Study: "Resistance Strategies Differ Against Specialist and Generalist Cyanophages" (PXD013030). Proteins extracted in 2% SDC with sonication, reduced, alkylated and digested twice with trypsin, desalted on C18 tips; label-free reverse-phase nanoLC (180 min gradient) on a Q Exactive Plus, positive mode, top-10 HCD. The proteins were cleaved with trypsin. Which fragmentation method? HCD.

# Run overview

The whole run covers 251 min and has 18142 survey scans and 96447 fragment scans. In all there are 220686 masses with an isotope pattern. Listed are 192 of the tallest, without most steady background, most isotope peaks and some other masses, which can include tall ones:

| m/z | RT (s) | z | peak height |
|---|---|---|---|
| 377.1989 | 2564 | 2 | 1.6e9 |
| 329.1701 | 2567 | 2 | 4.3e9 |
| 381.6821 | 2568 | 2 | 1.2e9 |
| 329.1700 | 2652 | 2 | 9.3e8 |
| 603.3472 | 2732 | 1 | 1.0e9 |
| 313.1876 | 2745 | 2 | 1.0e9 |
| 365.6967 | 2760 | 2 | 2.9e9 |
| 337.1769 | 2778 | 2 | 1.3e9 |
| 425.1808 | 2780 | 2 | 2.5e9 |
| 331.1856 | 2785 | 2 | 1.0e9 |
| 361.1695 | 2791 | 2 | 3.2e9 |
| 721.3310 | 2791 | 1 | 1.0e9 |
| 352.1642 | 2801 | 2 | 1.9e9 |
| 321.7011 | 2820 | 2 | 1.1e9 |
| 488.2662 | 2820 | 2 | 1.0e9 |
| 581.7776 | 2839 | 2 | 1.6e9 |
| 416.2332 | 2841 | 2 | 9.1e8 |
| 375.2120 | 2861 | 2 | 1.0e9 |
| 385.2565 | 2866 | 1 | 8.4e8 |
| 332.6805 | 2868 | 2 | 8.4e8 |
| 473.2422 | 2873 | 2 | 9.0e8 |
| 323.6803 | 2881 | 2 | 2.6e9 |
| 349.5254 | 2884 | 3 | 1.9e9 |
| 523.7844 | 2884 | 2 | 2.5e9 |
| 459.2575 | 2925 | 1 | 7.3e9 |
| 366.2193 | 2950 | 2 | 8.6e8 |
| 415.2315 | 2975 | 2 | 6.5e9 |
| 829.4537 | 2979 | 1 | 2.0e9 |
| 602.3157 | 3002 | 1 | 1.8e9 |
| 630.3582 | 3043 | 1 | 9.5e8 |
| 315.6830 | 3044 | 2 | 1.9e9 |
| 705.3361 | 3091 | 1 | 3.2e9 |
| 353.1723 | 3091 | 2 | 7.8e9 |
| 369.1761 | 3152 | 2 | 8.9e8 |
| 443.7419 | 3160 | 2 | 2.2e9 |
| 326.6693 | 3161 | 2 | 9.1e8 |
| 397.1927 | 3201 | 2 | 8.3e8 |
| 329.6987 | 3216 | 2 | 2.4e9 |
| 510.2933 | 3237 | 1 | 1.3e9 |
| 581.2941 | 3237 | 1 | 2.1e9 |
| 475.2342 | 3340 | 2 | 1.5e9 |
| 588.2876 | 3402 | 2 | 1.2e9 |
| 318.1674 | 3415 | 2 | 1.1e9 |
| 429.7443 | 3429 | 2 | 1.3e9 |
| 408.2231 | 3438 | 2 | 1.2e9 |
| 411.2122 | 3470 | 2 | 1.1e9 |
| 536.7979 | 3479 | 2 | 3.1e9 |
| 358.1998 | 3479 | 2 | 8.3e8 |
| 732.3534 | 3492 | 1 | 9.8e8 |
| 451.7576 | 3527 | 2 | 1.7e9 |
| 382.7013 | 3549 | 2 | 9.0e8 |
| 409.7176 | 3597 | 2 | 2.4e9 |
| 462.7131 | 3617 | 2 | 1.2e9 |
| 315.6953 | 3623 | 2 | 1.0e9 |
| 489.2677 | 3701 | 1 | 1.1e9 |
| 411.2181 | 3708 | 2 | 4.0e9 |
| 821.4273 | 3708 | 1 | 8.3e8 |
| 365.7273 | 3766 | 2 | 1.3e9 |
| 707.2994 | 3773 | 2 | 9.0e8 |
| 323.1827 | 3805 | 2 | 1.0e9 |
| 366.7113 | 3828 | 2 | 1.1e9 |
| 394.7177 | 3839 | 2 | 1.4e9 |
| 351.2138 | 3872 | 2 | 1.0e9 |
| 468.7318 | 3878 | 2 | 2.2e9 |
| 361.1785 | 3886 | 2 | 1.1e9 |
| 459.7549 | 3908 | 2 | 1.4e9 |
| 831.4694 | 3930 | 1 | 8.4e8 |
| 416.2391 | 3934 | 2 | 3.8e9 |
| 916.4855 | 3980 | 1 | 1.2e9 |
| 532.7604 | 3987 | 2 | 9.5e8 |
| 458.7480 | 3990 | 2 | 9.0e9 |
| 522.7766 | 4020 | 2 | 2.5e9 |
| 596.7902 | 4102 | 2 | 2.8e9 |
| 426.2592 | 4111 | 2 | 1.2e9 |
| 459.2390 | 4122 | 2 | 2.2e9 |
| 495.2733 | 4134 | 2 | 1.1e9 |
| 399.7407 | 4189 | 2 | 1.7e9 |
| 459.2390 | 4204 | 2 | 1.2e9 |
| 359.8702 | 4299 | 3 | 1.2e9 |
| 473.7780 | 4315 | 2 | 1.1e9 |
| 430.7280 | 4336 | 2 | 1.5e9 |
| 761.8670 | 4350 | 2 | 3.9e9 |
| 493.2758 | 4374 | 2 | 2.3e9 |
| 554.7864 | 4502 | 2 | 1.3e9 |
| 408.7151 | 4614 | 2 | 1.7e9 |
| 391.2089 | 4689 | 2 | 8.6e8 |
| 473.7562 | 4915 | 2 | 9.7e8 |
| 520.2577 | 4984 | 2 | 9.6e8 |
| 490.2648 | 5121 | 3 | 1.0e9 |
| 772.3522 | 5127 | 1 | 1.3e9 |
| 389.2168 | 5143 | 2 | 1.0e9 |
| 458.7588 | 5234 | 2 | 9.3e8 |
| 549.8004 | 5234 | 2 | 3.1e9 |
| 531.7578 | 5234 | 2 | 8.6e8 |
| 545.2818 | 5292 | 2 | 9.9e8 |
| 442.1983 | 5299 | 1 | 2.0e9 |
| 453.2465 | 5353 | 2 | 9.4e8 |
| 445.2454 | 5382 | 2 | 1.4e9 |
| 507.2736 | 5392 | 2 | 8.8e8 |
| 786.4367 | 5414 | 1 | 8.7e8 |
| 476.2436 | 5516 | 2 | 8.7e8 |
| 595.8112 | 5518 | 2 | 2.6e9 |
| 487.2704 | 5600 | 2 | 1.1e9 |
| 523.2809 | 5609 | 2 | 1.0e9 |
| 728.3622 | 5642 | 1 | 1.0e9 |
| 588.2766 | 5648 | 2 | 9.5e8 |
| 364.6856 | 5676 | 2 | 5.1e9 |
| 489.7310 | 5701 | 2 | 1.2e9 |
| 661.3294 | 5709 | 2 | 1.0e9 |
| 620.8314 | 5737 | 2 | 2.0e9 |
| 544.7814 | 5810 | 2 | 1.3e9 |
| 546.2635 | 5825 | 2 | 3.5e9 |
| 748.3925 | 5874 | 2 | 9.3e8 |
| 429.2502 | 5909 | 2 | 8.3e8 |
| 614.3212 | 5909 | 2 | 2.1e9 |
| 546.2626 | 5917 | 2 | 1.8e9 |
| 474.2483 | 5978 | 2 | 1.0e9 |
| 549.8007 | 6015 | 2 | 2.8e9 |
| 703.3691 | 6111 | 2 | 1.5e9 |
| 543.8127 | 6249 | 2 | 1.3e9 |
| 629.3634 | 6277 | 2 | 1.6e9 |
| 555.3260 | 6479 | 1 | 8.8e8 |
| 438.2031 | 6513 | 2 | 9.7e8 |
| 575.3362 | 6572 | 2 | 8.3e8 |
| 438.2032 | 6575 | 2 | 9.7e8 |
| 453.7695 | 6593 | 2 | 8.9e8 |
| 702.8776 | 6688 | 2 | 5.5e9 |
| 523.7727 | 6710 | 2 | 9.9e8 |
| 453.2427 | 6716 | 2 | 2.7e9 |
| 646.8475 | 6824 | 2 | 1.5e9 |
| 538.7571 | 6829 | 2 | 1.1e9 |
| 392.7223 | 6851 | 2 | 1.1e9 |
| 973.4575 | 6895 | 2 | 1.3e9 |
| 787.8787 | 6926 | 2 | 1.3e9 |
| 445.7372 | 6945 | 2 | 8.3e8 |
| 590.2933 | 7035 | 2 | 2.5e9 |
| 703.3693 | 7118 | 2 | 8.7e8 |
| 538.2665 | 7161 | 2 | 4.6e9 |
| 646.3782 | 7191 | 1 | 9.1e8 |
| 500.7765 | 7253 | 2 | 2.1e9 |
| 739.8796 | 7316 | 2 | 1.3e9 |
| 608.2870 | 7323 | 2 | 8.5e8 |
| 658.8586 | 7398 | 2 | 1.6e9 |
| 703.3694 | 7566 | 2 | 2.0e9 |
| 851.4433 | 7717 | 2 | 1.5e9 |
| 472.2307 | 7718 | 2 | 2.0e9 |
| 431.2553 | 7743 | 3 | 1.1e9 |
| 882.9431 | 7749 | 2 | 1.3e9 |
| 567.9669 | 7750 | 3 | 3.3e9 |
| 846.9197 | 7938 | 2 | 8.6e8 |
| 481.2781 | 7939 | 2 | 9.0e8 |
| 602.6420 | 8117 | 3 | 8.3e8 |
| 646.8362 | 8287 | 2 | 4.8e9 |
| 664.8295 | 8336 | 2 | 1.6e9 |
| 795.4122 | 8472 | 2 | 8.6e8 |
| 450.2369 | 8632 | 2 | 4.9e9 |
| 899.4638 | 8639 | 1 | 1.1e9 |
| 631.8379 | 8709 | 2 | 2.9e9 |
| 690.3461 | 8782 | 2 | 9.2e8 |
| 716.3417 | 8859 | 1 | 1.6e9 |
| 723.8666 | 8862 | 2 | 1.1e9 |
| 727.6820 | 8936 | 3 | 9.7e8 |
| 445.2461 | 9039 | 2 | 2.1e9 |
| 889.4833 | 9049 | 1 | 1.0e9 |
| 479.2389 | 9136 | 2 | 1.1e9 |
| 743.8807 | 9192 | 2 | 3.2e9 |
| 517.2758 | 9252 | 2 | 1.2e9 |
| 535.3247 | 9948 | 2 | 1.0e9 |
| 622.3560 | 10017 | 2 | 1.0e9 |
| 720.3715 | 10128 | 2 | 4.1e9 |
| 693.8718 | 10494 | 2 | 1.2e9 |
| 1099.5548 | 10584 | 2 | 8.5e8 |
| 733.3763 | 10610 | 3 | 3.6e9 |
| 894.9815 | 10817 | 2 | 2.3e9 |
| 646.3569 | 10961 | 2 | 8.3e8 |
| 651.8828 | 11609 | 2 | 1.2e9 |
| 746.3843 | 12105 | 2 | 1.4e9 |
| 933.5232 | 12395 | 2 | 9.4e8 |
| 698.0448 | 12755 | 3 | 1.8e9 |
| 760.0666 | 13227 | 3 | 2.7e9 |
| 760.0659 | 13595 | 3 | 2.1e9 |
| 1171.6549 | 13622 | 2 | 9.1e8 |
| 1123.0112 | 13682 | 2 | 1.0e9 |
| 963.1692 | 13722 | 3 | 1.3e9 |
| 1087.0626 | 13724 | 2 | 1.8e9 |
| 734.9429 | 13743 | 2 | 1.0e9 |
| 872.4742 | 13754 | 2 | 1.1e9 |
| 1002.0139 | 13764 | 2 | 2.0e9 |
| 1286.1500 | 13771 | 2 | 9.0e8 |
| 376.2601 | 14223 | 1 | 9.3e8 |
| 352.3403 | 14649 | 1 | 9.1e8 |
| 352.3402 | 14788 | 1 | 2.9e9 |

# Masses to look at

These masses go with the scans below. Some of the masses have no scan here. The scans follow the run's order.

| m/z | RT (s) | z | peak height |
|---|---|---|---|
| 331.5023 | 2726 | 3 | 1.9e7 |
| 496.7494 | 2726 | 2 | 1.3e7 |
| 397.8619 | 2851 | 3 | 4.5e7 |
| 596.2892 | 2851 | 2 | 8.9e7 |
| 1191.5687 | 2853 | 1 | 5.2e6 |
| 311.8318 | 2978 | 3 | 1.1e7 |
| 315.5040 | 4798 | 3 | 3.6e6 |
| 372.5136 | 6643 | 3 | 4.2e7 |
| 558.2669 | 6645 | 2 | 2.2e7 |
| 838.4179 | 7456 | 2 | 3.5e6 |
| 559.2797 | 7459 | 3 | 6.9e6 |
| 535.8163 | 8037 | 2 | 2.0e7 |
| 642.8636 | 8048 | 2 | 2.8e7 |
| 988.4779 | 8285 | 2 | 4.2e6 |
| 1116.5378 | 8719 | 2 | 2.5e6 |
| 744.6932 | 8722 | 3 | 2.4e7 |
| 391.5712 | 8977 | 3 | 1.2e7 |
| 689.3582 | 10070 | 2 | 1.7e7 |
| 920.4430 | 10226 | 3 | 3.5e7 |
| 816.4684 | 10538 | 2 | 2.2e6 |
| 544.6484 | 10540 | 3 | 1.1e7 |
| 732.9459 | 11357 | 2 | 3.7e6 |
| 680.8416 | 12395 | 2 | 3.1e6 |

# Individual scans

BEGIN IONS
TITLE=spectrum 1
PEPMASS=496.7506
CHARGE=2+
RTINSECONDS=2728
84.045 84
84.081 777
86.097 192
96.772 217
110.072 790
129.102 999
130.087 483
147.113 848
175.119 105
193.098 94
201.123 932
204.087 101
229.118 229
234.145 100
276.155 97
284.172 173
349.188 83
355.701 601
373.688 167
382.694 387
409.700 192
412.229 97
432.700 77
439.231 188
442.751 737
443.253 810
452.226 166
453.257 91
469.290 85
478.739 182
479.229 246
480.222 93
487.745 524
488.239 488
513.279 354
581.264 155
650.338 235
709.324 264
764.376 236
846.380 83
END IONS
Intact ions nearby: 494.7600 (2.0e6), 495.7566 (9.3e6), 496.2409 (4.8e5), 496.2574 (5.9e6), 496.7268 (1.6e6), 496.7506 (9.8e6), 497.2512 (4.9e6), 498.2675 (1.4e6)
Peaks accounted for:
147.113,y1
284.172,y2
412.229,y4
513.279,y5
650.338,y6
764.376,y7
382.694,y7^2+
439.231,y8^2+
229.118,b2
480.222,b4
581.264,b5
709.324,b7
846.380,b8
129.102,y1-H2O
130.087,y1-NH3
373.688,y7-H2O^2+
201.123,a2
452.226,a4
487.745,prec-H2O^2+
488.239,prec-NH3^2+
84.081,imm(K-NH3)
86.097,imm(L/I)
110.072,imm(H)
Sequence: DLNHTGAHK (99%)

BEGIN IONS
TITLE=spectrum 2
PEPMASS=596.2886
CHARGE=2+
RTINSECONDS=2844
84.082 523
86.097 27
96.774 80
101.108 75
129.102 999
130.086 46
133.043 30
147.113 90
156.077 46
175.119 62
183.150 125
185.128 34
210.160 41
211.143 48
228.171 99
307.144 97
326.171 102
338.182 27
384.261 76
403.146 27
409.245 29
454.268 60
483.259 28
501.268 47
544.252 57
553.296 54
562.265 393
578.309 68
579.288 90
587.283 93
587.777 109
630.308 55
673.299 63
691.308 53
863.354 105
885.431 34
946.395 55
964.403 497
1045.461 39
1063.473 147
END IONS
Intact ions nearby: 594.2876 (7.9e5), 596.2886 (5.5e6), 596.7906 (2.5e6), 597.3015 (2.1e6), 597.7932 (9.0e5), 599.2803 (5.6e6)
Peaks accounted for:
147.113,y1
307.144,y2
562.265,y5
691.308,y6
863.354,y8
964.403,y9
1063.473,y10
228.171,b2
501.268,b5
630.308,b6
885.431,b9
1045.461,b10
129.102,y1-H2O
130.086,y1-NH3
544.252,y5-H2O
673.299,y6-H2O
946.395,y9-H2O
210.160,b2-H2O
211.143,b2-NH3
483.259,b5-H2O
101.108,a1
587.283,prec-H2O^2+
587.777,prec-NH3^2+
403.146,TGDE internal
84.082,imm(K-NH3)
133.043,imm(C(cam))
Sequence: KVTGDEPGTC[Carbamidomethyl]K (99%)

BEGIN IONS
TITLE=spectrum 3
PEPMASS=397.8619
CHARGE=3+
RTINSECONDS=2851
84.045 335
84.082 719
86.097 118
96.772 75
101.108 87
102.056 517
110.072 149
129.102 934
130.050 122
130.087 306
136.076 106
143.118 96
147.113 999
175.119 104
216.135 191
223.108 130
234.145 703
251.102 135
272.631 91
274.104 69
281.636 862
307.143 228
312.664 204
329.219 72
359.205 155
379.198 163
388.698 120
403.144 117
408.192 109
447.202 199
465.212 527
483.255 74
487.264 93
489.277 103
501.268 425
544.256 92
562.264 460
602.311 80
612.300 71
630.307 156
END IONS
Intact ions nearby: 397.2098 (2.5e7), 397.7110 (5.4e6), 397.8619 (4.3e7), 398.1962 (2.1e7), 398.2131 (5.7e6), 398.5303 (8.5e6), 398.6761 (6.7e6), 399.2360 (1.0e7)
The same neutral mass as scan 2, at another charge and at about the same time. Shared peaks include that scan's b5, b6, y1, y2 and y5.
Peaks accounted for:
147.113,y1
307.143,y2
408.192,y3
465.212,y4
562.264,y5
281.636,y5^2+
329.219,b3
501.268,b5
630.307,b6
129.102,y1-H2O
130.087,y1-NH3
447.202,y4-H2O
544.256,y5-H2O
272.631,y5-H2O^2+
483.255,b5-H2O
612.300,b6-H2O
101.108,a1
602.311,a6
274.104,TGD internal
403.144,TGDE internal
84.045,imm(E-H2O)
84.082,imm(K-NH3)
102.056,imm(E)
Sequence: KVTGDEPGTC[Carbamidomethyl]K (99%)

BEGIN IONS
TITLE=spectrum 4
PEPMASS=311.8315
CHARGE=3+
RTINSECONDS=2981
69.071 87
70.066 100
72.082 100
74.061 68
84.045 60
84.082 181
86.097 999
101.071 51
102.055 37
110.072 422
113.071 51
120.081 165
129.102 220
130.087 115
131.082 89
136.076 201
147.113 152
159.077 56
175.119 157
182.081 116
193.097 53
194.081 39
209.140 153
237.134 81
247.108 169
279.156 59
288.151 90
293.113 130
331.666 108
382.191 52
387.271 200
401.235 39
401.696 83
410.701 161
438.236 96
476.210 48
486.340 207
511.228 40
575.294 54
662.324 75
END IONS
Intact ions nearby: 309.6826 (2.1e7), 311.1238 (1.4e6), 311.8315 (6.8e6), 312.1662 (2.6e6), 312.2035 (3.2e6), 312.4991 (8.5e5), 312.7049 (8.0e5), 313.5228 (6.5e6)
Peaks accounted for:
147.113,y1
74.061,y1^2+
438.236,y4
575.294,y5
288.151,y5^2+
662.324,y6
331.666,y6^2+
382.191,y7^2+
410.701,y8^2+
129.102,y1-H2O
130.087,y1-NH3
401.696,y8-H2O^2+
131.082,GT-CO internal
159.077,GT internal
84.082,imm(K-NH3)
86.097,imm(L/I)
110.072,imm(H)
136.076,imm(Y)
Sequence: IGTSHGAYK (99%)

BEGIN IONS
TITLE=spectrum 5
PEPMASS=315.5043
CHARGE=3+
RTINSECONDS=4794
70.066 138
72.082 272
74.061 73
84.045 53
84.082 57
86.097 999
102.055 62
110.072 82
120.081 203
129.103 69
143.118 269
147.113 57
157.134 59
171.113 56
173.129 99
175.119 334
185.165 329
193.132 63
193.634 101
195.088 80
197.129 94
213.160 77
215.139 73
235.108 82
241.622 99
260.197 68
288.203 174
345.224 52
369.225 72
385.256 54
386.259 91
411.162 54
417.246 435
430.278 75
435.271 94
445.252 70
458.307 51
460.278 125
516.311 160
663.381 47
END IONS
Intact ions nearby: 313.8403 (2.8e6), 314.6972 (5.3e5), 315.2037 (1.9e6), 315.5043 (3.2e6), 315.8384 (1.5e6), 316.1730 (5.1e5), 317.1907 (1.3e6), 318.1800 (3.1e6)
Peaks accounted for:
175.119,y1
288.203,y2
435.271,y3
663.381,y5
411.162,b4
195.088,GH internal
72.082,imm(V)
84.045,imm(E-H2O)
86.097,imm(L/I)
102.055,imm(E)
110.072,imm(H)
120.081,imm(F)
Sequence: SGHEVFLR (99%)

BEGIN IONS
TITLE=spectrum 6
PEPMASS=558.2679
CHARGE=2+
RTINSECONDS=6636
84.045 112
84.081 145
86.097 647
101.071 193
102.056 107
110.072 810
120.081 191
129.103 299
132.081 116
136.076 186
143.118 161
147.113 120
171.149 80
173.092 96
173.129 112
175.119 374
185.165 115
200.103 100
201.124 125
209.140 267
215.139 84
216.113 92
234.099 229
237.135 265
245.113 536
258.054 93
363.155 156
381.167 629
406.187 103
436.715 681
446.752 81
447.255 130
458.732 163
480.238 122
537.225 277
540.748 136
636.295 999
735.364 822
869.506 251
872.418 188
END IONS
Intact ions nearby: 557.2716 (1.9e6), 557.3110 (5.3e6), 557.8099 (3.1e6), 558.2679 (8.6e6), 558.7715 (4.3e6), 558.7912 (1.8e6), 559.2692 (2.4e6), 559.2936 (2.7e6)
Peaks accounted for:
175.119,y1
406.187,y3
537.225,y4
636.295,y5
735.364,y6
872.418,y7
436.715,y7^2+
381.167,b3
480.238,b4
363.155,b3-H2O
216.113,a2
209.140,HV-CO internal
237.135,HV internal
110.072,imm(H)
Sequence: GWHVVMAC[Carbamidomethyl]R (99%)

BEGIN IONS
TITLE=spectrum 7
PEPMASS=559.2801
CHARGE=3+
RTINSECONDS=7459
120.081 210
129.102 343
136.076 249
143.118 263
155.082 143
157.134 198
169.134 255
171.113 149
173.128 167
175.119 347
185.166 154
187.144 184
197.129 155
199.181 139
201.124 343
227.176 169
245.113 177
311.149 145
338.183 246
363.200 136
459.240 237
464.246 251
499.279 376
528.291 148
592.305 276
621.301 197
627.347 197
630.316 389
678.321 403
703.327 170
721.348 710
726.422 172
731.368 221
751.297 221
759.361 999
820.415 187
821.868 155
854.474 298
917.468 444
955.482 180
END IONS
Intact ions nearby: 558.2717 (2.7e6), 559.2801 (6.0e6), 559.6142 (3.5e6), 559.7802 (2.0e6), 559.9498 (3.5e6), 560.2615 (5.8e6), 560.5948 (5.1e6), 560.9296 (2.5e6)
Peaks accounted for:
175.119,y1
363.200,y3
464.246,y4
592.305,y5
721.348,y6
820.415,y7
917.468,y8
459.240,y8^2+
499.279,b4
630.316,b5
759.361,b6
955.482,b8
731.368,a6
169.134,PV-CO internal
197.129,PV internal
Sequence: RGWVMEPVEQTTSR (99%)

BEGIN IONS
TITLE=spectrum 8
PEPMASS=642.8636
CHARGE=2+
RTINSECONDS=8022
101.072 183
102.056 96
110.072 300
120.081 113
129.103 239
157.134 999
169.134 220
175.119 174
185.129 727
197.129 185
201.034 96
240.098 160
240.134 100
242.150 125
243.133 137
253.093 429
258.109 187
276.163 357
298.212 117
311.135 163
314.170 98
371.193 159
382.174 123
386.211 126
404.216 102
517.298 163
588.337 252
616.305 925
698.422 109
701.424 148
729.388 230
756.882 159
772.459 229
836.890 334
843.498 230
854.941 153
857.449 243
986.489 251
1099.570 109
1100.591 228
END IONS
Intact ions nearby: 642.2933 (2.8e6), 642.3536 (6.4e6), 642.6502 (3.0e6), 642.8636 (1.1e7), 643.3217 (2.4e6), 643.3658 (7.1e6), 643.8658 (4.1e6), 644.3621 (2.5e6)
Peaks accounted for: -
Sequence: unidentified

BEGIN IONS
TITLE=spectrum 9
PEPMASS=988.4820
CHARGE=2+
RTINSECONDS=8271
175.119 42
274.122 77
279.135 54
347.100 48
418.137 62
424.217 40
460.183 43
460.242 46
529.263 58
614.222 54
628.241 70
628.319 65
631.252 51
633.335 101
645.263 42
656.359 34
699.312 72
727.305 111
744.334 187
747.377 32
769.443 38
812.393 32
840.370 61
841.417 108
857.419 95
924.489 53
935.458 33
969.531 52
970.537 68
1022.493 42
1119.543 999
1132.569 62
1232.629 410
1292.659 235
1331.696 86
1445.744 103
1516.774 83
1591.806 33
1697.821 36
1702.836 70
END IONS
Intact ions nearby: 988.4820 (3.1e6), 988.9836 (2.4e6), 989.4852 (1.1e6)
Peaks accounted for:
279.135,y2
633.335,y5
747.377,y6
935.458,y8
1022.493,y9
1119.543,y10
1232.629,y11
1331.696,y12
1445.744,y13
1516.774,y14
1702.836,y16
274.122,b2
460.183,b4
645.263,b6
744.334,b7
857.419,b8
1697.821,b16
628.241,b6-NH3
727.305,b7-NH3
347.100,C[Carbamidomethyl]GE internal
418.137,C[Carbamidomethyl]GEA internal
Sequence: IC[Carbamidomethyl]GEANVLPSSTNPTRPY (99%)

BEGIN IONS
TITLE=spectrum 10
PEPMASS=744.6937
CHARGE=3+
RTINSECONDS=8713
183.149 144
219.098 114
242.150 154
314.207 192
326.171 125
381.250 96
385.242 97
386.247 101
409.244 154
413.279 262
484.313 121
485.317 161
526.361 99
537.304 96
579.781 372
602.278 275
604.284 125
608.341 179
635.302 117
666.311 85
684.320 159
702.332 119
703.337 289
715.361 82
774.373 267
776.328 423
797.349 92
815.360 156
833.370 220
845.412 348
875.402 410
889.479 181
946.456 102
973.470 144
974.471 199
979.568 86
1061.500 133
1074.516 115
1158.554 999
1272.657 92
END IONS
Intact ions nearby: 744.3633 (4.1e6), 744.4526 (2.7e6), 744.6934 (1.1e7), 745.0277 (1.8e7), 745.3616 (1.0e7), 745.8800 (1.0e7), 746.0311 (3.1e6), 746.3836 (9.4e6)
Peaks accounted for:
604.284,y4
776.328,y6
875.402,y7
974.471,y8
1061.500,y9
1158.554,y10
579.781,y10^2+
326.171,b3
702.332,b7
833.370,b8
946.456,b9
1074.516,b10
635.302,y11-NH3^2+
684.320,b7-H2O
815.360,b8-H2O
183.149,a2
242.150,LQ internal
Sequence: PLDSTSTMLQPSVVGDEHYR (99%)

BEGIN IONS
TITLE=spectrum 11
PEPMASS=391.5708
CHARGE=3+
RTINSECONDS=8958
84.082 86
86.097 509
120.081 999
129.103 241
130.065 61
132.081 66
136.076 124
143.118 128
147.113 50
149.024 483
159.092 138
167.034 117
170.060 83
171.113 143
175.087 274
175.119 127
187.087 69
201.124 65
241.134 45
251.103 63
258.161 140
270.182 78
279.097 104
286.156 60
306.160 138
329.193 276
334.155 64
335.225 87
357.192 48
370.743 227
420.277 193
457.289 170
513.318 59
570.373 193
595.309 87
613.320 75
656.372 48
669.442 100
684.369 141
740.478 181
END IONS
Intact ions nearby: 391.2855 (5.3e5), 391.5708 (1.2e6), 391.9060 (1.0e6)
Peaks accounted for:
175.119,y1
329.193,y3
457.289,y4
570.373,y5
669.442,y6
335.225,y6^2+
740.478,y7
370.743,y7^2+
420.277,y8^2+
513.318,y9^2+
334.155,b2
306.160,a2
143.118,VA-CO internal
171.113,VA internal
258.161,WV-CO internal
270.182,VAV internal
286.156,WV internal
357.192,WVA internal
84.082,imm(K-NH3)
86.097,imm(L/I)
120.081,imm(F)
159.092,imm(W)
Sequence: FWVAVIKPGR (99%)

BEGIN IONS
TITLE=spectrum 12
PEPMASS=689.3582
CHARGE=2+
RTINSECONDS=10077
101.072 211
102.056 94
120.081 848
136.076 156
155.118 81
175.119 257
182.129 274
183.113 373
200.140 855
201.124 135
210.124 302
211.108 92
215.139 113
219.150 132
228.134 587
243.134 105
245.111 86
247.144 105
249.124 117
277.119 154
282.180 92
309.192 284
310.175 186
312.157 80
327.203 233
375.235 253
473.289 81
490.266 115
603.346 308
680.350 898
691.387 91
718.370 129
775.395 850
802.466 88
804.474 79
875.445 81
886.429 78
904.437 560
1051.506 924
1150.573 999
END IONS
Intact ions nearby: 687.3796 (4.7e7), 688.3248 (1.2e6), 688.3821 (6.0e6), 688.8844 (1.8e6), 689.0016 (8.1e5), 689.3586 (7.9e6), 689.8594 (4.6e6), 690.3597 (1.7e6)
Peaks accounted for:
175.119,y1
375.235,y3
490.266,y4
603.346,y5
718.370,y6
775.395,y7
904.437,y8
1051.506,y9
1150.573,y10
228.134,b2
327.203,b3
886.429,y8-H2O
210.124,b2-H2O
211.108,b2-NH3
309.192,b3-H2O
310.175,b3-NH3
101.072,a1
200.140,a2
680.350,prec-H2O^2+
183.113,SL-H2O internal
201.124,SL internal
219.150,VF-CO internal
247.144,VF internal
249.124,FE-CO internal
277.119,FE internal
102.056,imm(E)
120.081,imm(F)
Sequence: QVVFEGDLDSLR (99%)

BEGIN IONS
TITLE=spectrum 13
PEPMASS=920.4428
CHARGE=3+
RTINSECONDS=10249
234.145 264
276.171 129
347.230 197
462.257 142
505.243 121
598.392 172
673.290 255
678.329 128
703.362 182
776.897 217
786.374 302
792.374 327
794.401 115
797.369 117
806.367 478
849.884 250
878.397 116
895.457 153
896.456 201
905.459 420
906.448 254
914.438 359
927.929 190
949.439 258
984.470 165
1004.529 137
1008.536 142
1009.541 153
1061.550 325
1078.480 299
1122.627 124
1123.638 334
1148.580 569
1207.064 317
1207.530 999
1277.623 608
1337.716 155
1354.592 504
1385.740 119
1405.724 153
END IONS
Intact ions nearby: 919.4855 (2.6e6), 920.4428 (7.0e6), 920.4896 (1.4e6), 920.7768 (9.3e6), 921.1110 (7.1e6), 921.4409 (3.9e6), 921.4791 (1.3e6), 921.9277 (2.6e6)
Peaks accounted for: -
Sequence: none found

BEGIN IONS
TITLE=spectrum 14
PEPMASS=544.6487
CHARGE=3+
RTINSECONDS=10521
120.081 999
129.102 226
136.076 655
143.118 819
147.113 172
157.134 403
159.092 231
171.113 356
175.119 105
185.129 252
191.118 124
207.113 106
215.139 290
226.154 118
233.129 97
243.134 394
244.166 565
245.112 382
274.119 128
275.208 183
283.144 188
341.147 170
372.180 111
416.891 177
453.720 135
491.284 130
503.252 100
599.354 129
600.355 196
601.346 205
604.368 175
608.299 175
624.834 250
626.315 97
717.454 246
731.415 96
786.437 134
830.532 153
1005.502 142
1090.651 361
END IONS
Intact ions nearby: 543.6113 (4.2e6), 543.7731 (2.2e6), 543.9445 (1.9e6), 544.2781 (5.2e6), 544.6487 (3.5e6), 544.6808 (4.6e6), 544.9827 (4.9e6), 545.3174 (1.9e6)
Peaks accounted for:
147.113,y1
275.208,y2
491.284,y4
604.368,y5
717.454,y6
830.532,y7
1090.651,y9
731.415,y12^2+
171.113,b2
129.102,y1-H2O
601.346,y10-H2O^2+
143.118,a2
372.180,LEE internal
503.252,EPYI internal
136.076,imm(Y)
Sequence: AVLEEPYILLTDKK (99%)

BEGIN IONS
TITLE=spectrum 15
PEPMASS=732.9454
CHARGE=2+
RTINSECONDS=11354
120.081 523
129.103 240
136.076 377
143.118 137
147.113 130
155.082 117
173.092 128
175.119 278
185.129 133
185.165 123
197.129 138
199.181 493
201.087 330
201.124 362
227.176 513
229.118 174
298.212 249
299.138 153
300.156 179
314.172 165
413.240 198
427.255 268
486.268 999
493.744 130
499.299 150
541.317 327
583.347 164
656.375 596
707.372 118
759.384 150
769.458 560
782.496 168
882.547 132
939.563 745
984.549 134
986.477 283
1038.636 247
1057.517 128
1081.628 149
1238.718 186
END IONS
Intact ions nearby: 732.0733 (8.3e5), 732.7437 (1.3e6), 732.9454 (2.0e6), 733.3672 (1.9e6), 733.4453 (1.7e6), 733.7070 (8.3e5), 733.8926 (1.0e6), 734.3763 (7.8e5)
Peaks accounted for:
147.113,y1
486.268,y5
656.375,y7
769.458,y8
882.547,y9
939.563,y10
1038.636,y11
1238.718,y13
227.176,b2
298.212,b3
427.255,b4
583.347,b6
129.103,y1-H2O
199.181,a2
173.092,AE-CO internal
185.129,LA internal
201.087,AE internal
201.124,EV-CO internal
229.118,EV internal
300.156,AEV internal
314.172,LAE internal
413.240,LAEV internal
Sequence: LLAEVGLIGLPNAGK (50%) / LLAEVGIIGLPNAGK (50%)
Leucine and isoleucine cannot be told apart here.

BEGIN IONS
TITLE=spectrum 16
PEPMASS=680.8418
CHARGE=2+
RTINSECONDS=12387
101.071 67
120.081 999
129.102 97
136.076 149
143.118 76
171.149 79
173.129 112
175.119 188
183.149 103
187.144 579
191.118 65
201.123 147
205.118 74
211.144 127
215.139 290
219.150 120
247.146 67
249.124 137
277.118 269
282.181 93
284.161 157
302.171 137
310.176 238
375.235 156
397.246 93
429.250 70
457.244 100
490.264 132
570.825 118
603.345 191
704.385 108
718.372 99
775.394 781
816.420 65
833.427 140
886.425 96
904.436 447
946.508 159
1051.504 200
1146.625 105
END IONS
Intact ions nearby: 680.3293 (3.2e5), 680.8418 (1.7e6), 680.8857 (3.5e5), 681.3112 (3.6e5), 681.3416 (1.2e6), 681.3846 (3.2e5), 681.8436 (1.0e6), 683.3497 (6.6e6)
Relative to scan 12, this peptide measures about 17.03 Da lighter. Shared peaks include scan 12's y1, y3, y4, y5, y6, y7, y8 and y9. Shifted by that mass: that scan's b3 to 310.176.
Peaks accounted for:
175.119,y1
375.235,y3
490.264,y4
603.345,y5
718.372,y6
775.394,y7
904.436,y8
1051.504,y9
310.176,b3
457.244,b4
886.425,y8-H2O
282.181,a3
429.250,a4
173.129,SL-CO internal
201.123,SL internal
219.150,VF-CO internal
247.146,VF internal
249.124,FE-CO internal
277.118,FE internal
101.071,imm(Q)
120.081,imm(F)
Sequence: [Gln->pyro-Glu]-QVVFEGDLDSLR (99%)

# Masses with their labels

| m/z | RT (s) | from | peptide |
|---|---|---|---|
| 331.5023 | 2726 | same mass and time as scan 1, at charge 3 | DLNHTGAHK |
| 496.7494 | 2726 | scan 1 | DLNHTGAHK |
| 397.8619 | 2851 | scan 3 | KVTGDEPGTC[Carbamidomethyl]K |
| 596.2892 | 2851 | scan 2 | KVTGDEPGTC[Carbamidomethyl]K |
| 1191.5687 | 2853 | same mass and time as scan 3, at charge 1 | KVTGDEPGTC[Carbamidomethyl]K |
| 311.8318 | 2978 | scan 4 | IGTSHGAYK |
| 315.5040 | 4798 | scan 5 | SGHEVFLR |
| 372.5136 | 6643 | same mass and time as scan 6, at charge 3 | GWHVVMAC[Carbamidomethyl]R |
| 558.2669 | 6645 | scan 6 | GWHVVMAC[Carbamidomethyl]R |
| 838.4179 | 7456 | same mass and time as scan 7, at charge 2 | RGWVMEPVEQTTSR |
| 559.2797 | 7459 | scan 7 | RGWVMEPVEQTTSR |
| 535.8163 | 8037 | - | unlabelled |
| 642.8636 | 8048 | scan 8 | unlabelled |
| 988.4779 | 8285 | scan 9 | IC[Carbamidomethyl]GEANVLPSSTNPTRPY |
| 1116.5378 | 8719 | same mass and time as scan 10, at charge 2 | PLDSTSTMLQPSVVGDEHYR |
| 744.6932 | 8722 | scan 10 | PLDSTSTMLQPSVVGDEHYR |
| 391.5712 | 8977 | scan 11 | FWVAVIKPGR |
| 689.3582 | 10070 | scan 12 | QVVFEGDLDSLR |
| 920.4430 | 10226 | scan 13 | unlabelled |
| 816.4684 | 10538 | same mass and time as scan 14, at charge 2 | AVLEEPYILLTDKK |
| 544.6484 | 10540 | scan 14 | AVLEEPYILLTDKK |
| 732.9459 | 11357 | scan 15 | LLAEVGLIGLPNAGK (I or L uncertain) |
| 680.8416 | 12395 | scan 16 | [Gln->pyro-Glu]-QVVFEGDLDSLR |